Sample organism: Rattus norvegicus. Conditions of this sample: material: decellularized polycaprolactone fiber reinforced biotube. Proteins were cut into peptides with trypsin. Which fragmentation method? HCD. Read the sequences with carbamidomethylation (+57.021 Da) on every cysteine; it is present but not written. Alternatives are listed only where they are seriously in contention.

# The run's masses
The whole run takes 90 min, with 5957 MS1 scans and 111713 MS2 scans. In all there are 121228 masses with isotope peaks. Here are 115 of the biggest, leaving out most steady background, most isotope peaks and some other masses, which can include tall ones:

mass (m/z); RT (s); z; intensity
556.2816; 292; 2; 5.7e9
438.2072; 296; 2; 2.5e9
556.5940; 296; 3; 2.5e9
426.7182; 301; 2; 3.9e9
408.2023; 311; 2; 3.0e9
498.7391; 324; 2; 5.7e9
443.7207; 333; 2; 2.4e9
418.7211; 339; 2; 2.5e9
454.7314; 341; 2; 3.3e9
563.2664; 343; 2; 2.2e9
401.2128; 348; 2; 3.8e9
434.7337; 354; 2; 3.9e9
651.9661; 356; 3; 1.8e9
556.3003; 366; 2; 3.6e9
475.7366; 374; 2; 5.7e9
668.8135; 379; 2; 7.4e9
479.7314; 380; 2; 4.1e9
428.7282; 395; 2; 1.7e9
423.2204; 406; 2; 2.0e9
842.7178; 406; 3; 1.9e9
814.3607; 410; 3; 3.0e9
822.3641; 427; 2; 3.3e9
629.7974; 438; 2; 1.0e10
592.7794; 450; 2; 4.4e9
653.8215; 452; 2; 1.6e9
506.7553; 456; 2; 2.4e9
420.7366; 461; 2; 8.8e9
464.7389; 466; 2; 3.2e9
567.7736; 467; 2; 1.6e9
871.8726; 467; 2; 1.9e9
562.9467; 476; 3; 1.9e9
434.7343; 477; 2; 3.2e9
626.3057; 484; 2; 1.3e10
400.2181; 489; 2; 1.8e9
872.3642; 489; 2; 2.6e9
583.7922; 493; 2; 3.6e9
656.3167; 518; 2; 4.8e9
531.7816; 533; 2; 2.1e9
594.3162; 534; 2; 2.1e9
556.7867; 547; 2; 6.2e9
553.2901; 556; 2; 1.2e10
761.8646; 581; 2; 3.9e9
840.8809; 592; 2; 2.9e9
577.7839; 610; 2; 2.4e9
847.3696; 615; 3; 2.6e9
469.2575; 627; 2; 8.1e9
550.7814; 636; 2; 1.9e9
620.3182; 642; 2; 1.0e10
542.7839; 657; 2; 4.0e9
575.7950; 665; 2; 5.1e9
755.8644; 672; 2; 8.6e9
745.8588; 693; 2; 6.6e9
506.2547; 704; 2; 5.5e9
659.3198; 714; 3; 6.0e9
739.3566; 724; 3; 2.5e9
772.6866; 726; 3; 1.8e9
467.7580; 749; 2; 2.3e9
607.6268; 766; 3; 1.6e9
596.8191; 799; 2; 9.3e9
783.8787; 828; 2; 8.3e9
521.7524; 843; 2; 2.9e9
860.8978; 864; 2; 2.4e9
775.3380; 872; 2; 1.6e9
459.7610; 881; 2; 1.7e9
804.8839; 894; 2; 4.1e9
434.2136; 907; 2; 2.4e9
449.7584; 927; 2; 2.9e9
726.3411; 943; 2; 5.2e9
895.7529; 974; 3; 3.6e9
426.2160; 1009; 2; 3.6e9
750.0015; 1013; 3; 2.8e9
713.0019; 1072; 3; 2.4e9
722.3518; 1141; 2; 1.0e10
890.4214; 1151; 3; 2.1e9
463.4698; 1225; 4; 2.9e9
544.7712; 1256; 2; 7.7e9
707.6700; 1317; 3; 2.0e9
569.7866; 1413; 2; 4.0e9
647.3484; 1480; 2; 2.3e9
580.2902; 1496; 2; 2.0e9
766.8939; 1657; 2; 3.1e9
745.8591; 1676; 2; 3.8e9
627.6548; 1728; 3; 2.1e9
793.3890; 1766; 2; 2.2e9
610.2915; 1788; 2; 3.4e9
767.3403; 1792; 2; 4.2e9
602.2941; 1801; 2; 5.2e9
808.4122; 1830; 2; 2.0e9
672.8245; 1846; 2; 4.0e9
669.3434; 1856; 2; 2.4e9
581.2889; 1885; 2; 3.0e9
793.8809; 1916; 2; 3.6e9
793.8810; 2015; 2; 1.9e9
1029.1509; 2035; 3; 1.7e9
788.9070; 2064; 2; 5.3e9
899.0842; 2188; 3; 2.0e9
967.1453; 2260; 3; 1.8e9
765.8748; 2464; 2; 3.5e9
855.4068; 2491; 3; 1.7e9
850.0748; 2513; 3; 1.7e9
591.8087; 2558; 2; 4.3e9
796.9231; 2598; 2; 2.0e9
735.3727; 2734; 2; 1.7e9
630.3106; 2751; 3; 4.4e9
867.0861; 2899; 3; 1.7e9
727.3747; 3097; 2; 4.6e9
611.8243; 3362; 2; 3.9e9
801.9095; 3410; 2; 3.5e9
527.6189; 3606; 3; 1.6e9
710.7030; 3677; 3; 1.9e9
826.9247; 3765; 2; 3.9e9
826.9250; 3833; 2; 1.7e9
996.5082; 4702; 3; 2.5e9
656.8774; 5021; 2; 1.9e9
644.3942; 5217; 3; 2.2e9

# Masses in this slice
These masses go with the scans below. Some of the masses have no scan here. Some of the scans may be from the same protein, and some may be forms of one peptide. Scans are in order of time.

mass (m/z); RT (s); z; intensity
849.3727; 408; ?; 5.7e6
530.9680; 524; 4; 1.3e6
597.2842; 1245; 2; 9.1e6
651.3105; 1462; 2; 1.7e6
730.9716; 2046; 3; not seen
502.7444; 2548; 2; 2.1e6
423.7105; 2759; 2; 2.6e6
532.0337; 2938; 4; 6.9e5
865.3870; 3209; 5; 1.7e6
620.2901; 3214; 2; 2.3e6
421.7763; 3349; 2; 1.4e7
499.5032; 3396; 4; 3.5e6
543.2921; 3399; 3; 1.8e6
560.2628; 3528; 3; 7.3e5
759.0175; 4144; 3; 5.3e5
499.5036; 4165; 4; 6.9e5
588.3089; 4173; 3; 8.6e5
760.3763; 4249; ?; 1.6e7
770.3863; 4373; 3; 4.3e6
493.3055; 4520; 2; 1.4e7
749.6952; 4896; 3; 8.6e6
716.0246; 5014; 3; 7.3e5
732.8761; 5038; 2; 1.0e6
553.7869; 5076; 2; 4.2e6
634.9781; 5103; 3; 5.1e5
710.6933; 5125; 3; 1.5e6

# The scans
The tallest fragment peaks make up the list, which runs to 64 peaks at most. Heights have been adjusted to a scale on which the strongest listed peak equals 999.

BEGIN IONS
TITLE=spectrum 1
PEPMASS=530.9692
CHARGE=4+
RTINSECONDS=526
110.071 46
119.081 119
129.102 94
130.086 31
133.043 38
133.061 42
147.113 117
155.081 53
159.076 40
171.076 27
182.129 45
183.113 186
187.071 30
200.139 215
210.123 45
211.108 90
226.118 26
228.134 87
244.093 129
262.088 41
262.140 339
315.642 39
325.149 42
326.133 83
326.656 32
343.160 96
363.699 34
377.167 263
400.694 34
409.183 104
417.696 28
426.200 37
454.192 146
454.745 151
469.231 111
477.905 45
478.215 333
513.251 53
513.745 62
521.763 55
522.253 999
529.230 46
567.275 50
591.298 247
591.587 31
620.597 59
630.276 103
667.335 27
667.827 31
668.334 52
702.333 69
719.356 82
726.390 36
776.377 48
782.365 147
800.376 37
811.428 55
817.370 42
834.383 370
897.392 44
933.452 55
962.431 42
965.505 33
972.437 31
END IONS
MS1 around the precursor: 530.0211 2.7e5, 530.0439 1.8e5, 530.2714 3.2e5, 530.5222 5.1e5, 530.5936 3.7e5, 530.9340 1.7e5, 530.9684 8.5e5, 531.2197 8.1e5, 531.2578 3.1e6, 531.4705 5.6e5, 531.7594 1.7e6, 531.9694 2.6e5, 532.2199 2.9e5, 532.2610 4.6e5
Fragment matches: 529.230 [y_4] | 630.276 [y_5] | 315.642 [y_5++] | 800.376 [y_7] | 400.694 [y_7++] | 972.437 [y_9] | 591.587 [y_16+++] | 620.597 [y_17+++] | 262.088 [b_2] | 782.365 [y_7-H2O] | 897.392 [y_8-H2O] | 110.071 [immonium H] | 133.043 [immonium C(cam)]
Call: TCSCDSTHTVGDGITCHGR (fairly high)

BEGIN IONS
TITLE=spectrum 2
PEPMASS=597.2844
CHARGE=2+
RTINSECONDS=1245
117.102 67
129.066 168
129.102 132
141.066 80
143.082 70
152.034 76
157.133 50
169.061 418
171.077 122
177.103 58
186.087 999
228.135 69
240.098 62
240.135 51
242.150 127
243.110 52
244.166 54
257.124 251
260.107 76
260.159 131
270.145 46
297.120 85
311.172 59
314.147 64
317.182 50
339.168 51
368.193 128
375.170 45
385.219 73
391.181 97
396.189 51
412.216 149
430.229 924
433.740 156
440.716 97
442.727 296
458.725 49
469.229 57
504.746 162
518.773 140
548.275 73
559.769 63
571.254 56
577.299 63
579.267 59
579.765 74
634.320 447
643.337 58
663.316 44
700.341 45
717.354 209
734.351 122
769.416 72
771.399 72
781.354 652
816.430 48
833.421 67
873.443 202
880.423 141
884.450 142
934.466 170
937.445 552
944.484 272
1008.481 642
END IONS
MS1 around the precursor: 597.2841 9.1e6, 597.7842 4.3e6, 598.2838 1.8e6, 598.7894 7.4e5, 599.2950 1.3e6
Fragment matches: 663.316 [y_5] | 734.351 [y_6] | 833.421 [y_7] | 934.466 [y_8] | 260.107 [b_2] | 129.102 [y_1-H2O]
Call: VCTVADLCQK (fairly high)

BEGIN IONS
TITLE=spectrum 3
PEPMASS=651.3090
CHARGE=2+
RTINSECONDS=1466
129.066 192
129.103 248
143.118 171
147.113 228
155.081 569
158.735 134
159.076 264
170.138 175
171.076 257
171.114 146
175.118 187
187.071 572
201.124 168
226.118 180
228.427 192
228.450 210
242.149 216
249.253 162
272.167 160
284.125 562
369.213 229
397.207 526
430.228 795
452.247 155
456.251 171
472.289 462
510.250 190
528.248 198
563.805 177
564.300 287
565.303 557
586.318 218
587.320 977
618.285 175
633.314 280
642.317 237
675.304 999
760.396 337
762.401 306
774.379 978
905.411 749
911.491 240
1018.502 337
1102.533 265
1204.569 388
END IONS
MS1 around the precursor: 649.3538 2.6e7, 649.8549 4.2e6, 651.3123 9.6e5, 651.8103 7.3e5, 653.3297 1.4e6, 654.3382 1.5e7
Fragment matches: 175.118 [y_1] | 618.285 [y_5] | 675.304 [y_6] | 774.379 [y_7] | 905.411 [y_8] | 1018.502 [y_9] | 1204.569 [y_11] | 155.081 [b_2] | 284.125 [b_3] | 397.207 [b_4] | 528.248 [b_5] | 369.213 [a_4] | 642.317 [parent-H2O++]
Call: PGELMVGENEAR (high)

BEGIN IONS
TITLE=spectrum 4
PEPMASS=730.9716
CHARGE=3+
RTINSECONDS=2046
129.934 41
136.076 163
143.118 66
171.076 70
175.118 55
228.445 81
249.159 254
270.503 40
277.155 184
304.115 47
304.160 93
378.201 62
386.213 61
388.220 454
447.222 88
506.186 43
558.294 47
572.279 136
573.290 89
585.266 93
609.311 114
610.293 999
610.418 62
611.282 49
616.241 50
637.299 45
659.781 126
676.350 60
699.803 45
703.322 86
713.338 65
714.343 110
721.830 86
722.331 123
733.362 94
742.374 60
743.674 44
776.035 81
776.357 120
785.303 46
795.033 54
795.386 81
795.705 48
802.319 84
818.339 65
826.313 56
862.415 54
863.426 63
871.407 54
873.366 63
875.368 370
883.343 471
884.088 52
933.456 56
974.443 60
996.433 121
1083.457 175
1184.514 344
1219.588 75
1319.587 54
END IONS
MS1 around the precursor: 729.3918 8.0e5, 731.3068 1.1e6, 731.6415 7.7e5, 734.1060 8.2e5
Fragment matches: 175.118 [y_1] | 386.213 [y_3] | 572.279 [y_5] | 703.322 [y_6] | 818.339 [y_7] | 875.368 [y_8] | 974.443 [y_9] | 659.781 [y_12++] | 802.319 [b_7] | 873.366 [b_8] | 785.303 [b_7-NH3]
Call: NQEDSEVAPSCVGDMADNPR (fairly high)
Probably co-isolated: IYTSIGEDYDER, 2+, precursor 730.83. Ions: 277.155 [b_2] | 304.160 [y_2] | 378.201 [b_3] | 883.343 [y_7] | 996.433 [y_8] | 1083.457 [y_9] | 1184.514 [y_10]

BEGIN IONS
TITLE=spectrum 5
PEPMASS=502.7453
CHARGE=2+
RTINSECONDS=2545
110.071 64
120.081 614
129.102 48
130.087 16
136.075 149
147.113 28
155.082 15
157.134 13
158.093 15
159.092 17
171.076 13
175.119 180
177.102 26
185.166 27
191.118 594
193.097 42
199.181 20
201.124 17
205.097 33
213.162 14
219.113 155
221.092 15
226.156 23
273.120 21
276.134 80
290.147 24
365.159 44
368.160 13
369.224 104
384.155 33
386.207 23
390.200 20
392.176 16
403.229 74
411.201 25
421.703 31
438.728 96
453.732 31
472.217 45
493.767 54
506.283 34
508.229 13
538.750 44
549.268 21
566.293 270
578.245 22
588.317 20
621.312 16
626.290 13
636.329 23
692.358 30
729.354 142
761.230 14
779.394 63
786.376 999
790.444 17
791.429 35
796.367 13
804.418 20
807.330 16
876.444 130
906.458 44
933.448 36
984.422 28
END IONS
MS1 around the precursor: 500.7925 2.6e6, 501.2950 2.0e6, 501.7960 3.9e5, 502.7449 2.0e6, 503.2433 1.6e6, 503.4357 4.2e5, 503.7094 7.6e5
Fragment matches: 175.119 [y_1] | 290.147 [y_2] | 403.229 [y_3] | 566.293 [y_4] | 729.354 [y_5] | 786.376 [y_6] | 933.448 [y_7] | 219.113 [b_2] | 276.134 [b_3] | 158.093 [y_1-NH3] | 273.120 [y_2-NH3] | 386.207 [y_3-NH3] | 549.268 [y_4-NH3] | 191.118 [a_2] | 177.102 [FG-CO internal] | 193.097 [GY-CO internal] | 205.097 [FG internal] | 221.092 [GY internal] | 368.160 [FGY internal] | 384.155 [GYY internal] | 120.081 [immonium F] | 136.075 [immonium Y]
Call: AFGYYLDR (high)

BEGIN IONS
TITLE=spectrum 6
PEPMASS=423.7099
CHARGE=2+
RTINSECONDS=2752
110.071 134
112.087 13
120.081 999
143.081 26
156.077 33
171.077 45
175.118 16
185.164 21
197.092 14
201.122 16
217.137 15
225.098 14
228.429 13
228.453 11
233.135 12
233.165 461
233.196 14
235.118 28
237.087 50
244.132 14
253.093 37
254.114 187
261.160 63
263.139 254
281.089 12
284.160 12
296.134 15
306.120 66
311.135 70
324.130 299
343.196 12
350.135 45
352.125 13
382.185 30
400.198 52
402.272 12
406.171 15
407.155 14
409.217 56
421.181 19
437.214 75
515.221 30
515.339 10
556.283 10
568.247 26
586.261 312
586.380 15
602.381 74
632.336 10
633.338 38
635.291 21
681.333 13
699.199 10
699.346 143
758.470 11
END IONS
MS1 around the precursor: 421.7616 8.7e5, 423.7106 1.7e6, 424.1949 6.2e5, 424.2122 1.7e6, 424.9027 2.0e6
Fragment matches: 263.139 [y_2] | 400.198 [y_3] | 515.221 [y_4] | 586.261 [y_5] | 699.346 [y_6] | 261.160 [b_2] | 681.333 [b_6] | 382.185 [y_3-H2O] | 568.247 [y_5-H2O] | 233.165 [a_2] | 225.098 [DH-CO internal] | 235.118 [HP internal] | 253.093 [DH internal] | 324.130 [ADH internal] | 421.181 [ADHP internal] | 437.214 [LADH internal] | 110.071 [immonium H] | 120.081 [immonium F]
Call: FLADHPF (high)

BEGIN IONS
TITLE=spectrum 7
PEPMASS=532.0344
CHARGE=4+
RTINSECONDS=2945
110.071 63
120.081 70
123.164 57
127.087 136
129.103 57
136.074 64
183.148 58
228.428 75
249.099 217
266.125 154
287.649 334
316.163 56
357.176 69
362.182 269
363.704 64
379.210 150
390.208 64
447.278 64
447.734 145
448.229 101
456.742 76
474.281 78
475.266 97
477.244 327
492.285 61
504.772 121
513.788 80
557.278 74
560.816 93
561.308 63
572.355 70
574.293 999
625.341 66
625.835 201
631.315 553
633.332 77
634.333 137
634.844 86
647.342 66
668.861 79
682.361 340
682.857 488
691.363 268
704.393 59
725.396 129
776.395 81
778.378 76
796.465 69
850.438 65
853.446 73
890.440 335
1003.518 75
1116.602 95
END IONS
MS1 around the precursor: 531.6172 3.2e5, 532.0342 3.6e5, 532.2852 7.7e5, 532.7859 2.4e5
Fragment matches: 390.208 [y_3] | 477.244 [y_4] | 574.293 [y_5] | 287.649 [y_5++] | 631.315 [y_6] | 316.163 [y_6++] | 266.125 [b_2] | 379.210 [b_3] | 492.285 [b_4] | 456.742 [b_8++] | 634.333 [b_11++] | 691.363 [b_12++] | 557.278 [y_5-NH3] | 363.704 [y_7-H2O++] | 249.099 [b_2-NH3] | 362.182 [b_3-NH3] | 474.281 [b_4-H2O] | 475.266 [b_4-NH3] | 447.734 [b_8-H2O++] | 448.229 [b_8-NH3++] | 504.772 [b_9-NH3++] | 560.816 [b_10-H2O++] | 561.308 [b_10-NH3++] | 625.341 [b_11-H2O++] | 625.835 [b_11-NH3++] | 682.361 [b_12-H2O++] | 682.857 [b_12-NH3++] | 357.176 [LEN internal] | 110.071 [immonium H]
Call: QHIIPGEHILENIGPSNTR (high)

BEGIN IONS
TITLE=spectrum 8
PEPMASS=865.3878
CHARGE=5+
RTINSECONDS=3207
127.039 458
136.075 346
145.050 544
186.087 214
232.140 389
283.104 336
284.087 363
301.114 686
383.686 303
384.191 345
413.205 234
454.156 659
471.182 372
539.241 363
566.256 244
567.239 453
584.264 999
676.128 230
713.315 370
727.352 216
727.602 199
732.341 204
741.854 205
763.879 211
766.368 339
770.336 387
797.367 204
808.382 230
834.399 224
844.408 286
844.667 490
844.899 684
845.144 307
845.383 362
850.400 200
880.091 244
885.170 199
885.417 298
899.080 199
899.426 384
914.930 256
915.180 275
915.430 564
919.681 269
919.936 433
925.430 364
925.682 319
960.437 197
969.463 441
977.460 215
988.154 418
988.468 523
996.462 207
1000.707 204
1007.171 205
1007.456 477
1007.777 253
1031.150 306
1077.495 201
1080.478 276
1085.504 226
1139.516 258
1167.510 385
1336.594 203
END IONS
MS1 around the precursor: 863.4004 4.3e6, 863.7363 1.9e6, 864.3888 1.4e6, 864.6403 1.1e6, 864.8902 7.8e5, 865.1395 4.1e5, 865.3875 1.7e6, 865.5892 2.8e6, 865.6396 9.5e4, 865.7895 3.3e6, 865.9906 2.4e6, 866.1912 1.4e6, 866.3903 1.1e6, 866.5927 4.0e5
Fragment matches: none
Call: not identified

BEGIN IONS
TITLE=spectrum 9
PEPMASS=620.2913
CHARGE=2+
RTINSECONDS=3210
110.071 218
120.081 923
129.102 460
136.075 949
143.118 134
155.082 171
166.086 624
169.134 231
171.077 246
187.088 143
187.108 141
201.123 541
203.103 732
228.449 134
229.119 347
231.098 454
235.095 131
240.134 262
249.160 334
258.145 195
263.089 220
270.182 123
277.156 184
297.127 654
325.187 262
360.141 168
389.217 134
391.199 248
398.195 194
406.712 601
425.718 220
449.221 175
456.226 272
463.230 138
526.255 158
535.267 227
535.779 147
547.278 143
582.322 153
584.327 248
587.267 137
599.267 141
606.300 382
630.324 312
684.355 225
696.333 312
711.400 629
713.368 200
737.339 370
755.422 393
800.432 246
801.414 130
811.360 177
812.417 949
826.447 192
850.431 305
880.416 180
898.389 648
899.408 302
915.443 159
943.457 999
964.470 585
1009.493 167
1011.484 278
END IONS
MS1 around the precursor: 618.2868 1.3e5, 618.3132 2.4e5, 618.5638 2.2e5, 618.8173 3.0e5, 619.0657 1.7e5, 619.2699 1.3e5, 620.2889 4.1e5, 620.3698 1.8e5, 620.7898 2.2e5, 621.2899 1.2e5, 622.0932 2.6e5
Fragment matches: 166.086 [y_1] | 297.127 [y_2] | 1009.493 [y_8] | 231.098 [b_2] | 360.141 [b_3] | 684.355 [b_6] | 812.417 [b_7] | 406.712 [b_7++] | 943.457 [b_8] | 398.195 [b_7-NH3++] | 463.230 [b_8-H2O++] | 203.103 [a_2] | 325.187 [PVQ internal] | 456.226 [PVQM internal] | 587.267 [PVQMM internal] | 120.081 [immonium F]
Call: TEEKPVQMMF (high)

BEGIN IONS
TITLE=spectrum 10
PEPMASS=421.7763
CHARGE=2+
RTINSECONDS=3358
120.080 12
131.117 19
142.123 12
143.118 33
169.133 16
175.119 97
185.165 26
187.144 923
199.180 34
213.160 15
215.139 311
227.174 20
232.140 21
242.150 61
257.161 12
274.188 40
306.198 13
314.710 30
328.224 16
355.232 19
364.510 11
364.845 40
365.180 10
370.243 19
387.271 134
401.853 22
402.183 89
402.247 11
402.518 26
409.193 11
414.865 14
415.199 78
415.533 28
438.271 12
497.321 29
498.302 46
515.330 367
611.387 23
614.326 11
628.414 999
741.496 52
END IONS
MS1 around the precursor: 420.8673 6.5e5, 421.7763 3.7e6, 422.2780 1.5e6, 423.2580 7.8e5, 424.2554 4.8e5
Fragment matches: 175.119 [y_1] | 274.188 [y_2] | 387.271 [y_3] | 515.330 [y_4] | 628.414 [y_5] | 314.710 [y_5++] | 741.496 [y_6] | 215.139 [b_2] | 328.224 [b_3] | 257.161 [y_2-NH3] | 370.243 [y_3-NH3] | 497.321 [y_4-H2O] | 498.302 [y_4-NH3] | 611.387 [y_5-NH3] | 306.198 [y_5-NH3++] | 438.271 [b_4-H2O] | 187.144 [a_2] | 185.165 [LV-CO internal] | 199.180 [LL-CO internal] | 213.160 [LV internal] | 227.174 [LL internal] | 242.150 [LQ internal] | 355.232 [LLQ internal]
Call: TLLQLVR (high)

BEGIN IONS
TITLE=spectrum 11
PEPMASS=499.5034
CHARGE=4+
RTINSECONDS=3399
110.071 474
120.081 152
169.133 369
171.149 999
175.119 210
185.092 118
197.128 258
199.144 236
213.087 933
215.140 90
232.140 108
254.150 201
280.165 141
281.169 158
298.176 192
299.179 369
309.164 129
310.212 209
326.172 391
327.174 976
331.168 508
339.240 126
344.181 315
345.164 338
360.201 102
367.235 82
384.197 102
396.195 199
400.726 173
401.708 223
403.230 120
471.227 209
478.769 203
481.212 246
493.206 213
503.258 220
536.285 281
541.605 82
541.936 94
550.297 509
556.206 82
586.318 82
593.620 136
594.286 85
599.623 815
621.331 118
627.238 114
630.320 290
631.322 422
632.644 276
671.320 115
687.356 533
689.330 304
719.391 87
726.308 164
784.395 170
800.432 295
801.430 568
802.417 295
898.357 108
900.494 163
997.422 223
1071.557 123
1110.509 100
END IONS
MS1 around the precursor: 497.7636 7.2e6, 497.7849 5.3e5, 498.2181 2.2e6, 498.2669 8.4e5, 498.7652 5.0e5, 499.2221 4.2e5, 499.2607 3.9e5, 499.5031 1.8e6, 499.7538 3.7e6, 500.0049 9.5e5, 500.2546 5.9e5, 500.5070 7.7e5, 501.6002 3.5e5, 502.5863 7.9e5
Fragment matches: 175.119 [y_1] | 403.230 [y_3] | 550.297 [y_4] | 687.356 [y_5] | 344.181 [y_5++] | 800.432 [y_6] | 400.726 [y_6++] | 478.769 [y_8++] | 1071.557 [y_9] | 536.285 [y_9++] | 621.331 [y_11++] | 503.258 [y_13+++] | 541.605 [y_14+++] | 599.623 [y_16+++] | 632.644 [y_17+++] | 199.144 [b_2] | 171.149 [a_2] | 110.071 [immonium H] | 120.081 [immonium F] | 541.936 [y_14+++ M+1]
Call: VVSSDHEAVN[Deamidated]GVLHFIDR (high)

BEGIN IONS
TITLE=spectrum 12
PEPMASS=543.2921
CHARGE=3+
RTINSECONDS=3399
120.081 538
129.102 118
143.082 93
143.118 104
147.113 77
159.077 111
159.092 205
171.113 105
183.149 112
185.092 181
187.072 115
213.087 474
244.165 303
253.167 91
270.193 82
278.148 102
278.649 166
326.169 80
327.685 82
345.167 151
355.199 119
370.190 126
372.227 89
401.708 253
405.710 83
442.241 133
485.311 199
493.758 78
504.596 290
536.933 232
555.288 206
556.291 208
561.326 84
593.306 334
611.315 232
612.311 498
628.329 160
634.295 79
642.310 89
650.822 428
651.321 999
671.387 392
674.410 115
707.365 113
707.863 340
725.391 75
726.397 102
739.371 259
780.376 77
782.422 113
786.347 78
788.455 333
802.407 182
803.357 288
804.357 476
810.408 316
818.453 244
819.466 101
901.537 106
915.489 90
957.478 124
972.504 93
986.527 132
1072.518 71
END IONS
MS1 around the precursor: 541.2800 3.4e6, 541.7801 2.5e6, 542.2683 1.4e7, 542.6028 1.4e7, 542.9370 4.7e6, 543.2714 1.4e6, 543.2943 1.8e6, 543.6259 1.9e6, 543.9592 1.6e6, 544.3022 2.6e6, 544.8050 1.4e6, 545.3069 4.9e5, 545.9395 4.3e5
Fragment matches: 147.113 [y_1] | 244.165 [y_2] | 372.227 [y_3] | 485.311 [y_4] | 671.387 [y_5] | 818.453 [y_6] | 270.193 [b_2] | 611.315 [b_5] | 739.371 [b_6] | 370.190 [b_6++] | 810.408 [b_7] | 405.710 [b_7++] | 957.478 [b_8] | 129.102 [y_1-H2O] | 355.199 [y_3-NH3] | 327.685 [y_5-NH3++] | 253.167 [b_2-NH3] | 593.306 [b_5-H2O] | 120.081 [immonium F] | 159.092 [immonium W]
Call: LRPEDQAFWLQPK (high)

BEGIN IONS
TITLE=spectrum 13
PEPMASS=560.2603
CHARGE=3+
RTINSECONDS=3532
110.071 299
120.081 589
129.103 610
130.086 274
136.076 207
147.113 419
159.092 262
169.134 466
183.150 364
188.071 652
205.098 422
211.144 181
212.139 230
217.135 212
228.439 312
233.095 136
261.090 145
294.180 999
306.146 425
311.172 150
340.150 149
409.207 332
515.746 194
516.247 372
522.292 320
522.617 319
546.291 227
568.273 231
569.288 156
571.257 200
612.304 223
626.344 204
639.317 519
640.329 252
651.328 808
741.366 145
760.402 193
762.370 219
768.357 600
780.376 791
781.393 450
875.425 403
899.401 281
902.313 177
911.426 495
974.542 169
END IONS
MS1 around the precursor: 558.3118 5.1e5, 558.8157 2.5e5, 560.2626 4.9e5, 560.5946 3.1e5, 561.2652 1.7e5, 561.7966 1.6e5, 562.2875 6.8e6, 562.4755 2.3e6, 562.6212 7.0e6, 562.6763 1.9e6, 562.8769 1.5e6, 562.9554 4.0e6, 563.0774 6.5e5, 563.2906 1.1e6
Fragment matches: 147.113 [y_1] | 294.180 [y_2] | 409.207 [y_3] | 522.292 [y_4] | 651.328 [y_5] | 780.376 [y_6] | 911.426 [y_7] | 568.273 [b_4] | 639.317 [b_5] | 768.357 [b_6] | 899.401 [b_7] | 129.103 [y_1-H2O] | 130.086 [y_1-NH3] | 762.370 [y_6-H2O] | 233.095 [EM-CO internal] | 261.090 [EM internal] | 120.081 [immonium F] | 136.076 [immonium Y]
Call: KFYEAEMEELDFK (high)

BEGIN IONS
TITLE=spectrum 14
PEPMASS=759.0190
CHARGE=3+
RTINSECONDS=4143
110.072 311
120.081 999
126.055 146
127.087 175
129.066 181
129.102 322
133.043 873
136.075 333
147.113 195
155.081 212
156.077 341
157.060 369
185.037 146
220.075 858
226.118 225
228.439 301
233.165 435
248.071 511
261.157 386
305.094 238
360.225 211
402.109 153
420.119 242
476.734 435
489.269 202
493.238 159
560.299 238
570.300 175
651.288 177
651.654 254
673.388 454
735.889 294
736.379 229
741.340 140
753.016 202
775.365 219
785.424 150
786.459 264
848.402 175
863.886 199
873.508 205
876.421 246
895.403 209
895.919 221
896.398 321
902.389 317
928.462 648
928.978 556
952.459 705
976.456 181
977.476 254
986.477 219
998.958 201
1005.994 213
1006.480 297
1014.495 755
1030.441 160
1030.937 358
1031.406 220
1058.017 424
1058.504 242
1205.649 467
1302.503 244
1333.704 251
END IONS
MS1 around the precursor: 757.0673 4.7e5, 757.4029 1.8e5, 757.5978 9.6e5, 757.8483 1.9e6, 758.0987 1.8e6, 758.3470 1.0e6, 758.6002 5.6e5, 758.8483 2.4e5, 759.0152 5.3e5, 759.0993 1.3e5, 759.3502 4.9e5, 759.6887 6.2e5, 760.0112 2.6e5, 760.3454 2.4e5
Fragment matches: 147.113 [y_1] | 261.157 [y_2] | 360.225 [y_3] | 489.269 [y_4] | 560.299 [y_5] | 673.388 [y_6] | 786.459 [y_7] | 873.508 [y_8] | 1205.649 [y_11] | 1333.704 [y_12] | 735.889 [y_13++] | 785.424 [y_14++] | 928.462 [y_18++] | 1014.495 [y_20++] | 1058.017 [y_21++] | 248.071 [b_2] | 305.094 [b_3] | 420.119 [b_4] | 129.102 [y_1-H2O] | 977.476 [y_19-NH3++] | 1005.994 [y_20-NH3++] | 402.109 [b_4-H2O] | 998.958 [b_20-H2O++] | 133.043 [a_1] | 220.075 [a_2] | 753.016 [parent-H2O+++] | 110.072 [immonium H] | 120.081 [immonium F]
Call: CSGN[Deamidated]GGGDVHQGFQSLLAEVNK (high)

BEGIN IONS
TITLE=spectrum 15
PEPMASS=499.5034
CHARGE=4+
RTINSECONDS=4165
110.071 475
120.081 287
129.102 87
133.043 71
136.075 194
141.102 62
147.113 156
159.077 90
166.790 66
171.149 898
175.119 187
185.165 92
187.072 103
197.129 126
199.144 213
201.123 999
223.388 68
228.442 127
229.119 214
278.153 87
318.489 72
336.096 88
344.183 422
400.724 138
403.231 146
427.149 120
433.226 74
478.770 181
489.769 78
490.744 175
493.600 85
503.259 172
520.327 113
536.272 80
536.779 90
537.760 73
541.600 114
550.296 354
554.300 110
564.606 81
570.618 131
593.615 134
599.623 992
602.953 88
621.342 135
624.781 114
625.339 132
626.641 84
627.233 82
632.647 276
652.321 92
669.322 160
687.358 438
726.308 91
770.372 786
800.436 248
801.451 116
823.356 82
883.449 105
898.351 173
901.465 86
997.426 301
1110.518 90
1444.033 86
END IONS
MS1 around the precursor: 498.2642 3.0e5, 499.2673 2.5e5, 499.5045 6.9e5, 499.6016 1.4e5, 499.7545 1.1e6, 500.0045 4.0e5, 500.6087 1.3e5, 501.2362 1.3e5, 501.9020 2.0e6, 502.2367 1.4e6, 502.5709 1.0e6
Same precursor as scan 11, but 13 min later. Recurring here: that scan's y_6, y_6++, y_8++, y_11++, y_13+++, y_14+++, y_16+++ and y_17+++.
Fragment matches: 175.119 [y_1] | 403.231 [y_3] | 550.296 [y_4] | 687.358 [y_5] | 344.183 [y_5++] | 800.436 [y_6] | 400.724 [y_6++] | 478.770 [y_8++] | 621.342 [y_11++] | 503.259 [y_13+++] | 541.600 [y_14+++] | 570.618 [y_15+++] | 599.623 [y_16+++] | 632.647 [y_17+++] | 199.144 [b_2] | 171.149 [a_2] | 201.123 [ID-CO internal] | 229.119 [ID internal] | 110.071 [immonium H] | 120.081 [immonium F]
Call: VVSSDHEAVN[Deamidated]GVLHFIDR (fairly high)

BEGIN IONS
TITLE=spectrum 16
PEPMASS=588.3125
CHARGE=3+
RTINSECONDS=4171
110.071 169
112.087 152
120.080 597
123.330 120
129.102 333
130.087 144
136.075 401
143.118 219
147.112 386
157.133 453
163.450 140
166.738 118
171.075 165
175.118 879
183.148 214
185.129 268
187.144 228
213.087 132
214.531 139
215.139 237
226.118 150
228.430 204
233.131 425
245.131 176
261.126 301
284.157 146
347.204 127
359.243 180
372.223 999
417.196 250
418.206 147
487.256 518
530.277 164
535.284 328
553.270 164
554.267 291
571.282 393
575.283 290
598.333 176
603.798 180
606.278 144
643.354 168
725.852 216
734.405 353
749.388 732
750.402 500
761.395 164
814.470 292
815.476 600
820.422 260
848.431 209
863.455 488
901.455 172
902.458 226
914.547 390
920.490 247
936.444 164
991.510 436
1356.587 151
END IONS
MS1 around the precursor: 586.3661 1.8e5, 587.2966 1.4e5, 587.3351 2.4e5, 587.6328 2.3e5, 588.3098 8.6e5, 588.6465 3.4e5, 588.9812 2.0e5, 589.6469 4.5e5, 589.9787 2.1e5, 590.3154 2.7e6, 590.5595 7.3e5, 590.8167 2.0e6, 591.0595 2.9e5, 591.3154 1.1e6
Fragment matches: 147.112 [y_1] | 372.223 [y_3] | 535.284 [y_4] | 749.388 [y_6] | 215.139 [b_2] | 417.196 [b_4] | 530.277 [b_5] | 643.354 [b_6] | 901.455 [b_9] | 129.102 [y_1-H2O] | 130.087 [y_1-NH3] | 902.458 [y_8-NH3] | 284.157 [b_3-H2O] | 187.144 [a_2] | 136.075 [immonium Y]
Call: ITSDLLSNGIDVYPQK (high)

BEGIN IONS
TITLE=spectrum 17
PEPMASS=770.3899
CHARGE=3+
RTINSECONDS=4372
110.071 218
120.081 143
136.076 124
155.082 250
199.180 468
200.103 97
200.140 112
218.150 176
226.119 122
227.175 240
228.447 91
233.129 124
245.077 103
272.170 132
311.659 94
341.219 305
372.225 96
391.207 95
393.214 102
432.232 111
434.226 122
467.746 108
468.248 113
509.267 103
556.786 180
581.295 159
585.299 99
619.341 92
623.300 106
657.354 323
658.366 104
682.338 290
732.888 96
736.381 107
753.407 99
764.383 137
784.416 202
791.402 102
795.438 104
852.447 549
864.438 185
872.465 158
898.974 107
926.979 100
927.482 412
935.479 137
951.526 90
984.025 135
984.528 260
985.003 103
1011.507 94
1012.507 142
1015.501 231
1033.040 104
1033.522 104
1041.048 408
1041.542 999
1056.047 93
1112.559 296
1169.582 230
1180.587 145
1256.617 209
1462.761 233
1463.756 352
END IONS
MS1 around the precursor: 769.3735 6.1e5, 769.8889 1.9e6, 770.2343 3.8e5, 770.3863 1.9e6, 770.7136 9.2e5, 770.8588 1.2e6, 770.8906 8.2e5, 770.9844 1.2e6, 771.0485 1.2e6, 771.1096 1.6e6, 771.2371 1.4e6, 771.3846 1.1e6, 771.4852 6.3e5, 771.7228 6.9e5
Fragment matches: 218.150 [y_2] | 434.226 [y_4] | 581.295 [y_5] | 682.338 [y_6] | 852.447 [y_8] | 1112.559 [y_10] | 556.786 [y_10++] | 1169.582 [y_11] | 585.299 [y_11++] | 1256.617 [y_12] | 200.103 [b_2] | 753.407 [b_7] | 200.140 [y_2-H2O] | 623.300 [b_6-NH3] | 311.659 [b_6-H2O++] | 736.381 [b_7-NH3] | 864.438 [b_8-NH3] | 432.232 [b_8-H2O++] | 935.479 [b_9-NH3] | 467.746 [b_9-H2O++] | 1180.587 [b_12-NH3] | 764.383 [parent-H2O+++] | 110.071 [immonium H] | 120.081 [immonium F] | 136.076 [immonium Y] | 468.248 [b_9-H2O++ M+1]
Call: QAGVFHIQATSGPYGLTFSEAK (high)

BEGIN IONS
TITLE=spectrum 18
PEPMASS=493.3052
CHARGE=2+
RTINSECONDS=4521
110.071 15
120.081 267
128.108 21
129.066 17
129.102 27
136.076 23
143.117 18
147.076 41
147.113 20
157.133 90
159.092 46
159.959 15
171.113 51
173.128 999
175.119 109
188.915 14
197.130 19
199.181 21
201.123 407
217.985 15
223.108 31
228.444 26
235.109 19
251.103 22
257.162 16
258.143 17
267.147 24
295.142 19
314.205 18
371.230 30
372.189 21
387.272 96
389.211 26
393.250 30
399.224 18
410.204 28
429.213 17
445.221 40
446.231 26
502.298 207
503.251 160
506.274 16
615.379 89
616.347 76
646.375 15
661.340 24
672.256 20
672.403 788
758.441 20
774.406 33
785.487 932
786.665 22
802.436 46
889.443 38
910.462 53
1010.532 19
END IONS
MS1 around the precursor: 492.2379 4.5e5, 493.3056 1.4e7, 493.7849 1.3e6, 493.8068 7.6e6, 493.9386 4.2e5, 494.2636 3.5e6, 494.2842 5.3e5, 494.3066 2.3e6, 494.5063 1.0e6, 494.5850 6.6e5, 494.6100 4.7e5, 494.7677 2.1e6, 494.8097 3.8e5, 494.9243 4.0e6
Fragment matches: 175.119 [y_1] | 387.272 [y_3] | 502.298 [y_4] | 615.379 [y_5] | 672.403 [y_6] | 785.487 [y_7] | 393.250 [y_7++] | 201.123 [b_2] | 314.205 [b_3] | 371.230 [b_4] | 257.162 [y_2-NH3] | 173.128 [a_2] | 143.117 [LG-CO internal] | 171.113 [LG internal] | 399.224 [LGID internal]
Call: SILGIDIVR (high)

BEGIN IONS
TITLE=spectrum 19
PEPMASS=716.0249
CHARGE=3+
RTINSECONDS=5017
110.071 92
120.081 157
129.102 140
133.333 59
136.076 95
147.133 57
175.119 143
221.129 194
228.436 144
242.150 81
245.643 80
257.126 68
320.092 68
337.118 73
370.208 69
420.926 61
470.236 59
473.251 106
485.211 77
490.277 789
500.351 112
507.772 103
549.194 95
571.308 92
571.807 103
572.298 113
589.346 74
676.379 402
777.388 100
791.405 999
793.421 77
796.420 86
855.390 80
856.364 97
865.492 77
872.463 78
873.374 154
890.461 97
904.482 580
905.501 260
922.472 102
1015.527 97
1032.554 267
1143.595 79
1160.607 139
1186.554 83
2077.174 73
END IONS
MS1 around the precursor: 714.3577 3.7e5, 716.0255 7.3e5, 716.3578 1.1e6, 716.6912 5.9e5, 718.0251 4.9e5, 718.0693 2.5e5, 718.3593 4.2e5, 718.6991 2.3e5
Fragment matches: 175.119 [y_1] | 490.277 [y_4] | 245.643 [y_4++] | 589.346 [y_5] | 676.379 [y_6] | 791.405 [y_7] | 904.482 [y_8] | 1032.554 [y_9] | 1160.607 [y_10] | 320.092 [b_3] | 549.194 [b_5] | 873.374 [b_9] | 473.251 [y_4-NH3] | 1015.527 [y_9-NH3] | 507.772 [y_9-H2O++] | 571.807 [y_10-H2O++] | 572.298 [y_10-NH3++] | 242.150 [LQ internal] | 257.126 [QQ internal] | 370.208 [LQQ internal] | 120.081 [immonium F]
Call: GDM[Oxidation]QTGPGLLQQLDSVPAFR (high)

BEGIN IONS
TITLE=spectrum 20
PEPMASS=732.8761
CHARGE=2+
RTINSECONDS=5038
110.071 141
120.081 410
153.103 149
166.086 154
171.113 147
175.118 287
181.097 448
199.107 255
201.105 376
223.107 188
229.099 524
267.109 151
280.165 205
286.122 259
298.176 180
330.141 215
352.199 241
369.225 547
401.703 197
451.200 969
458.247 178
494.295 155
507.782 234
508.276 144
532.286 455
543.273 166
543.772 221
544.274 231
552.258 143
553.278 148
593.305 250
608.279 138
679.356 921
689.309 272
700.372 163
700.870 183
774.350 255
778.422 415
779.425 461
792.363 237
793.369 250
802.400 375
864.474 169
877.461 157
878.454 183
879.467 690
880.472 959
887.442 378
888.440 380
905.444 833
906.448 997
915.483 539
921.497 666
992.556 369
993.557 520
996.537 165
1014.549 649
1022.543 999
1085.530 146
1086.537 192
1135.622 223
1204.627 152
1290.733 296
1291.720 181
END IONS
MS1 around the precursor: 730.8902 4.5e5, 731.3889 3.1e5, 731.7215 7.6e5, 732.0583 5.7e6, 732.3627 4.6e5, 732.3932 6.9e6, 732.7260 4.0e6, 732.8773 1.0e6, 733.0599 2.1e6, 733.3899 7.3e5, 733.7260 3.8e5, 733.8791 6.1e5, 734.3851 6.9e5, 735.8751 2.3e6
Fragment matches: 166.086 [y_1] | 223.107 [y_2] | 451.200 [y_4] | 267.109 [b_2] | 552.258 [b_4] | 689.309 [b_5] | 802.400 [b_6] | 401.703 [b_6++] | 915.483 [b_7] | 458.247 [b_7++] | 1014.549 [b_8] | 507.782 [b_8++] | 996.537 [b_8-H2O] | 286.122 [PMG internal] | 110.071 [immonium H] | 120.081 [immonium F]
Call: EHWVHILVPMGF (high)

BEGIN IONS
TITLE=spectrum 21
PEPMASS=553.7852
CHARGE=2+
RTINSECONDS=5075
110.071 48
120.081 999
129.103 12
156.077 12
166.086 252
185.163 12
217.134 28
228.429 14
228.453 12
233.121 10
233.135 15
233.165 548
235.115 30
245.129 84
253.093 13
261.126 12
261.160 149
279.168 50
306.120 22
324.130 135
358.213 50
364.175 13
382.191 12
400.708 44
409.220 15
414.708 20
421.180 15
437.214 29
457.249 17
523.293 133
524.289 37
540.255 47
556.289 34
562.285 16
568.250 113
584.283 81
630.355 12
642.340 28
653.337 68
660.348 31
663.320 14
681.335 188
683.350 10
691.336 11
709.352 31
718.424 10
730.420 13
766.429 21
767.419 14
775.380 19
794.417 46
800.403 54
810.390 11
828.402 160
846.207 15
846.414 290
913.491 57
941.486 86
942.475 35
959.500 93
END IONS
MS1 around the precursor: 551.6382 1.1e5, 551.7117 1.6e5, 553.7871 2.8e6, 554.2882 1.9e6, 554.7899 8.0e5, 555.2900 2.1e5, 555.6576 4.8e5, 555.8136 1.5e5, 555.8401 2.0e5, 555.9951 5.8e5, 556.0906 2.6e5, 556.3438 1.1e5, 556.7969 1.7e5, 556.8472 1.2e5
Compared with scan 6, the neutral mass is about 260.15 Da heavier. Shared peaks include that scan's b_2 and b_6. Moved by the same mass: that scan's y_2 to 523.293 (y_4 here), y_3 to 660.348 (y_5 here), y_4 to 775.380 (y_6 here), y_5 to 846.414 (y_7 here), y_6 to 959.500 (y_8 here).
Fragment matches: 166.086 [y_1] | 279.168 [y_2] | 523.293 [y_4] | 660.348 [y_5] | 775.380 [y_6] | 846.414 [y_7] | 959.500 [y_8] | 261.160 [b_2] | 584.283 [b_5] | 681.335 [b_6] | 828.402 [b_7] | 414.708 [b_7++] | 941.486 [b_8] | 663.320 [b_6-H2O] | 810.390 [b_7-H2O] | 233.165 [a_2] | 556.289 [a_5] | 653.337 [a_6] | 800.403 [a_7] | 913.491 [a_8] | 217.134 [PF-CO internal] | 245.129 [PF internal] | 253.093 [DH internal] | 324.130 [ADH internal] | 358.213 [PFL internal] | 421.180 [ADHP internal] | 437.214 [LADH internal] | 110.071 [immonium H] | 120.081 [immonium F]
Call: FLADHPFLF (high)

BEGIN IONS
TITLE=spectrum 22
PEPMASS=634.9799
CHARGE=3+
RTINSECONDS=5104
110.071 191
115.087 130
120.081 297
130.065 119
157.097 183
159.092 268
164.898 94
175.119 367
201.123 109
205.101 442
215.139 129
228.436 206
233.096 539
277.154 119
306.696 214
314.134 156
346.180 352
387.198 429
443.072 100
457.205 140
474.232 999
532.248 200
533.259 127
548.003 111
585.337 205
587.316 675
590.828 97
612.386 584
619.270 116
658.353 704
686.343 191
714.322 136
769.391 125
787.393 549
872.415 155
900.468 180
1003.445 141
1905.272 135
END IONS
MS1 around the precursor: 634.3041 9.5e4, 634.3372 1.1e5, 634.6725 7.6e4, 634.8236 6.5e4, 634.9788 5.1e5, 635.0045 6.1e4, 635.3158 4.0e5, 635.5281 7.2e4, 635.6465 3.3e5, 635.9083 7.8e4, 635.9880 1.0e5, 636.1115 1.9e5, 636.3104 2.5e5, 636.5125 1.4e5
Fragment matches: 175.119 [y_1] | 387.198 [y_3] | 474.232 [y_4] | 587.316 [y_5] | 658.353 [y_6] | 787.393 [y_7] | 686.343 [y_13++] | 233.096 [b_2] | 346.180 [b_3] | 457.205 [y_4-NH3] | 769.391 [y_7-H2O] | 205.101 [a_2] | 201.123 [LS internal] | 314.134 [PTD internal] | 159.092 [immonium W]
Call: TMLWPTDSALEALSPDR (high)

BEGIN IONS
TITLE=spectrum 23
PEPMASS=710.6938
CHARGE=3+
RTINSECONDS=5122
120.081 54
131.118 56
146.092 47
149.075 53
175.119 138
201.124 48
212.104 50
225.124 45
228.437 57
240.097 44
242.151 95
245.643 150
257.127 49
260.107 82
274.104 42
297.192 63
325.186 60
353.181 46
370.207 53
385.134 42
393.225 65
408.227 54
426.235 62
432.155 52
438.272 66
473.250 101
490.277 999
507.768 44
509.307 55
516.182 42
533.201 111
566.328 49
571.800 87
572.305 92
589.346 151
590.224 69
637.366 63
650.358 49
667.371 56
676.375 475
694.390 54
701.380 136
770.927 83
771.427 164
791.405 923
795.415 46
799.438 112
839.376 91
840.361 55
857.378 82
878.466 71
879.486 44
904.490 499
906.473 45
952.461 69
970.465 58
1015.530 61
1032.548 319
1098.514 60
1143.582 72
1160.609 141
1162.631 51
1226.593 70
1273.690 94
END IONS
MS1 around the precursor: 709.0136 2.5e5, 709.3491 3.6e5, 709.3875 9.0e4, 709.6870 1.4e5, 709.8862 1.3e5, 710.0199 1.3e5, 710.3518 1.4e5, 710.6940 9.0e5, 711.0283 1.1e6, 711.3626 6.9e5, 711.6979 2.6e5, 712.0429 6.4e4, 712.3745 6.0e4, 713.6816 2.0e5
Relative to scan 19, this peptide measures about 15.99 Da lighter. Shared peaks include scan 19's y_4, y_4++, y_5, y_6, y_7, y_8, y_9 and y_10. Moved by the same mass: scan 19's b_5 to 533.201, b_9 to 857.378.
Fragment matches: 175.119 [y_1] | 393.225 [y_3] | 490.277 [y_4] | 245.643 [y_4++] | 589.346 [y_5] | 676.375 [y_6] | 791.405 [y_7] | 904.490 [y_8] | 1032.548 [y_9] | 1160.609 [y_10] | 1273.690 [y_11] | 770.927 [y_14++] | 799.438 [y_15++] | 432.155 [b_4] | 533.201 [b_5] | 590.224 [b_6] | 857.378 [b_9] | 970.465 [b_10] | 1226.593 [b_12] | 473.250 [y_4-NH3] | 1015.530 [y_9-NH3] | 507.768 [y_9-H2O++] | 1143.582 [y_10-NH3] | 571.800 [y_10-H2O++] | 839.376 [b_9-H2O] | 840.361 [b_9-NH3] | 952.461 [b_10-H2O] | 212.104 [GPG internal] | 242.151 [LQ internal] | 260.107 [MQ internal] | 325.186 [GPGL internal] | 370.207 [LQQ internal] | 509.307 [PGLLQ internal] | 637.366 [PGLLQQ internal] | 120.081 [immonium F] | 572.305 [y_10-H2O++ M+1]
Call: GDMQTGPGLLQQLDSVPAFR (high)

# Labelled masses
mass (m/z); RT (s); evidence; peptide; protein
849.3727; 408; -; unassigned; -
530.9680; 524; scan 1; TCSCDSTHTVGDGITCHGR; Stab1
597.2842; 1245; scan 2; VCTVADLCQK; Stab1
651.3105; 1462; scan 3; PGELMVGENEAR; Stab1
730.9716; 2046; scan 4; NQEDSEVAPSCVGDMADNPR; a variant or close relative of Septin9
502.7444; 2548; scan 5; AFGYYLDR; Ndufb1
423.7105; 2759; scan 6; FLADHPF; Serpinb6a
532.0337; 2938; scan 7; QHIIPGEHILENIGPSNTR; Stab1
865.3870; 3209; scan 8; unassigned; -
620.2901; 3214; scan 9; TEEKPVQMMF; Serpinb6a
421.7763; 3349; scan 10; TLLQLVR; Ndufb1
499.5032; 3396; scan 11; VVSSDHEAVN[Deamidated]GVLHFIDR; Stab1
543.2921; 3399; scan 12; LRPEDQAFWLQPK; Stab1
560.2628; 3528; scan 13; KFYEAEMEELDFK; Serpinb6a
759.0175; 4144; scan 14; CSGN[Deamidated]GGGDVHQGFQSLLAEVNK; Serpinb6a
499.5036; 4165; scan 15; VVSSDHEAVN[Deamidated]GVLHFIDR; Stab1
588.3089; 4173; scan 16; ITSDLLSNGIDVYPQK; Septin9
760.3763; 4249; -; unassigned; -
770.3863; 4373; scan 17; QAGVFHIQATSGPYGLTFSEAK; Stab1
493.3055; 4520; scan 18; SILGIDIVR; Stab1
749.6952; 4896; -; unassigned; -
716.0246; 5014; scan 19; GDM[Oxidation]QTGPGLLQQLDSVPAFR; Stab1
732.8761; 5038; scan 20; EHWVHILVPMGF; Ndufb1
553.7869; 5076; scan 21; FLADHPFLF; Serpinb6a
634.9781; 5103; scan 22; TMLWPTDSALEALSPDR; Stab1
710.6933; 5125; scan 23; GDMQTGPGLLQQLDSVPAFR; Stab1

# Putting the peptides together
- Scans 1, 2, 3, 7, 11, 12, 15, 17, 18, 19, 22 and 23: 10 peptides of Stabilin 1 (Stab1, D3ZWH1). These scans cover residues 527-545, 1136-1148, 1225-1244, 1282-1290, 1668-1686, 1791-1808, 1864-1880, 1935-1946, 2188-2197 and 2306-2327 of its 2671 residues.
- Scans 4 and 16: 2 peptides of Septin-9 (Septin9, Q9QZR6) or of its close relatives.
- Scans 5, 10 and 20: 3 peptides of NADH dehydrogenase [ubiquinone] 1 beta subcomplex subunit 1 (Ndufb1, P0DN35). These scans cover residues 2-28 of its 57 residues.
- Scans 6, 9, 13, 14 and 21: 5 peptides of Serpin B6 (Serpinb6a, A0ABK0LM84). These scans cover residues 126-147, 178-190, 258-267 and 416-424 of its 443 residues.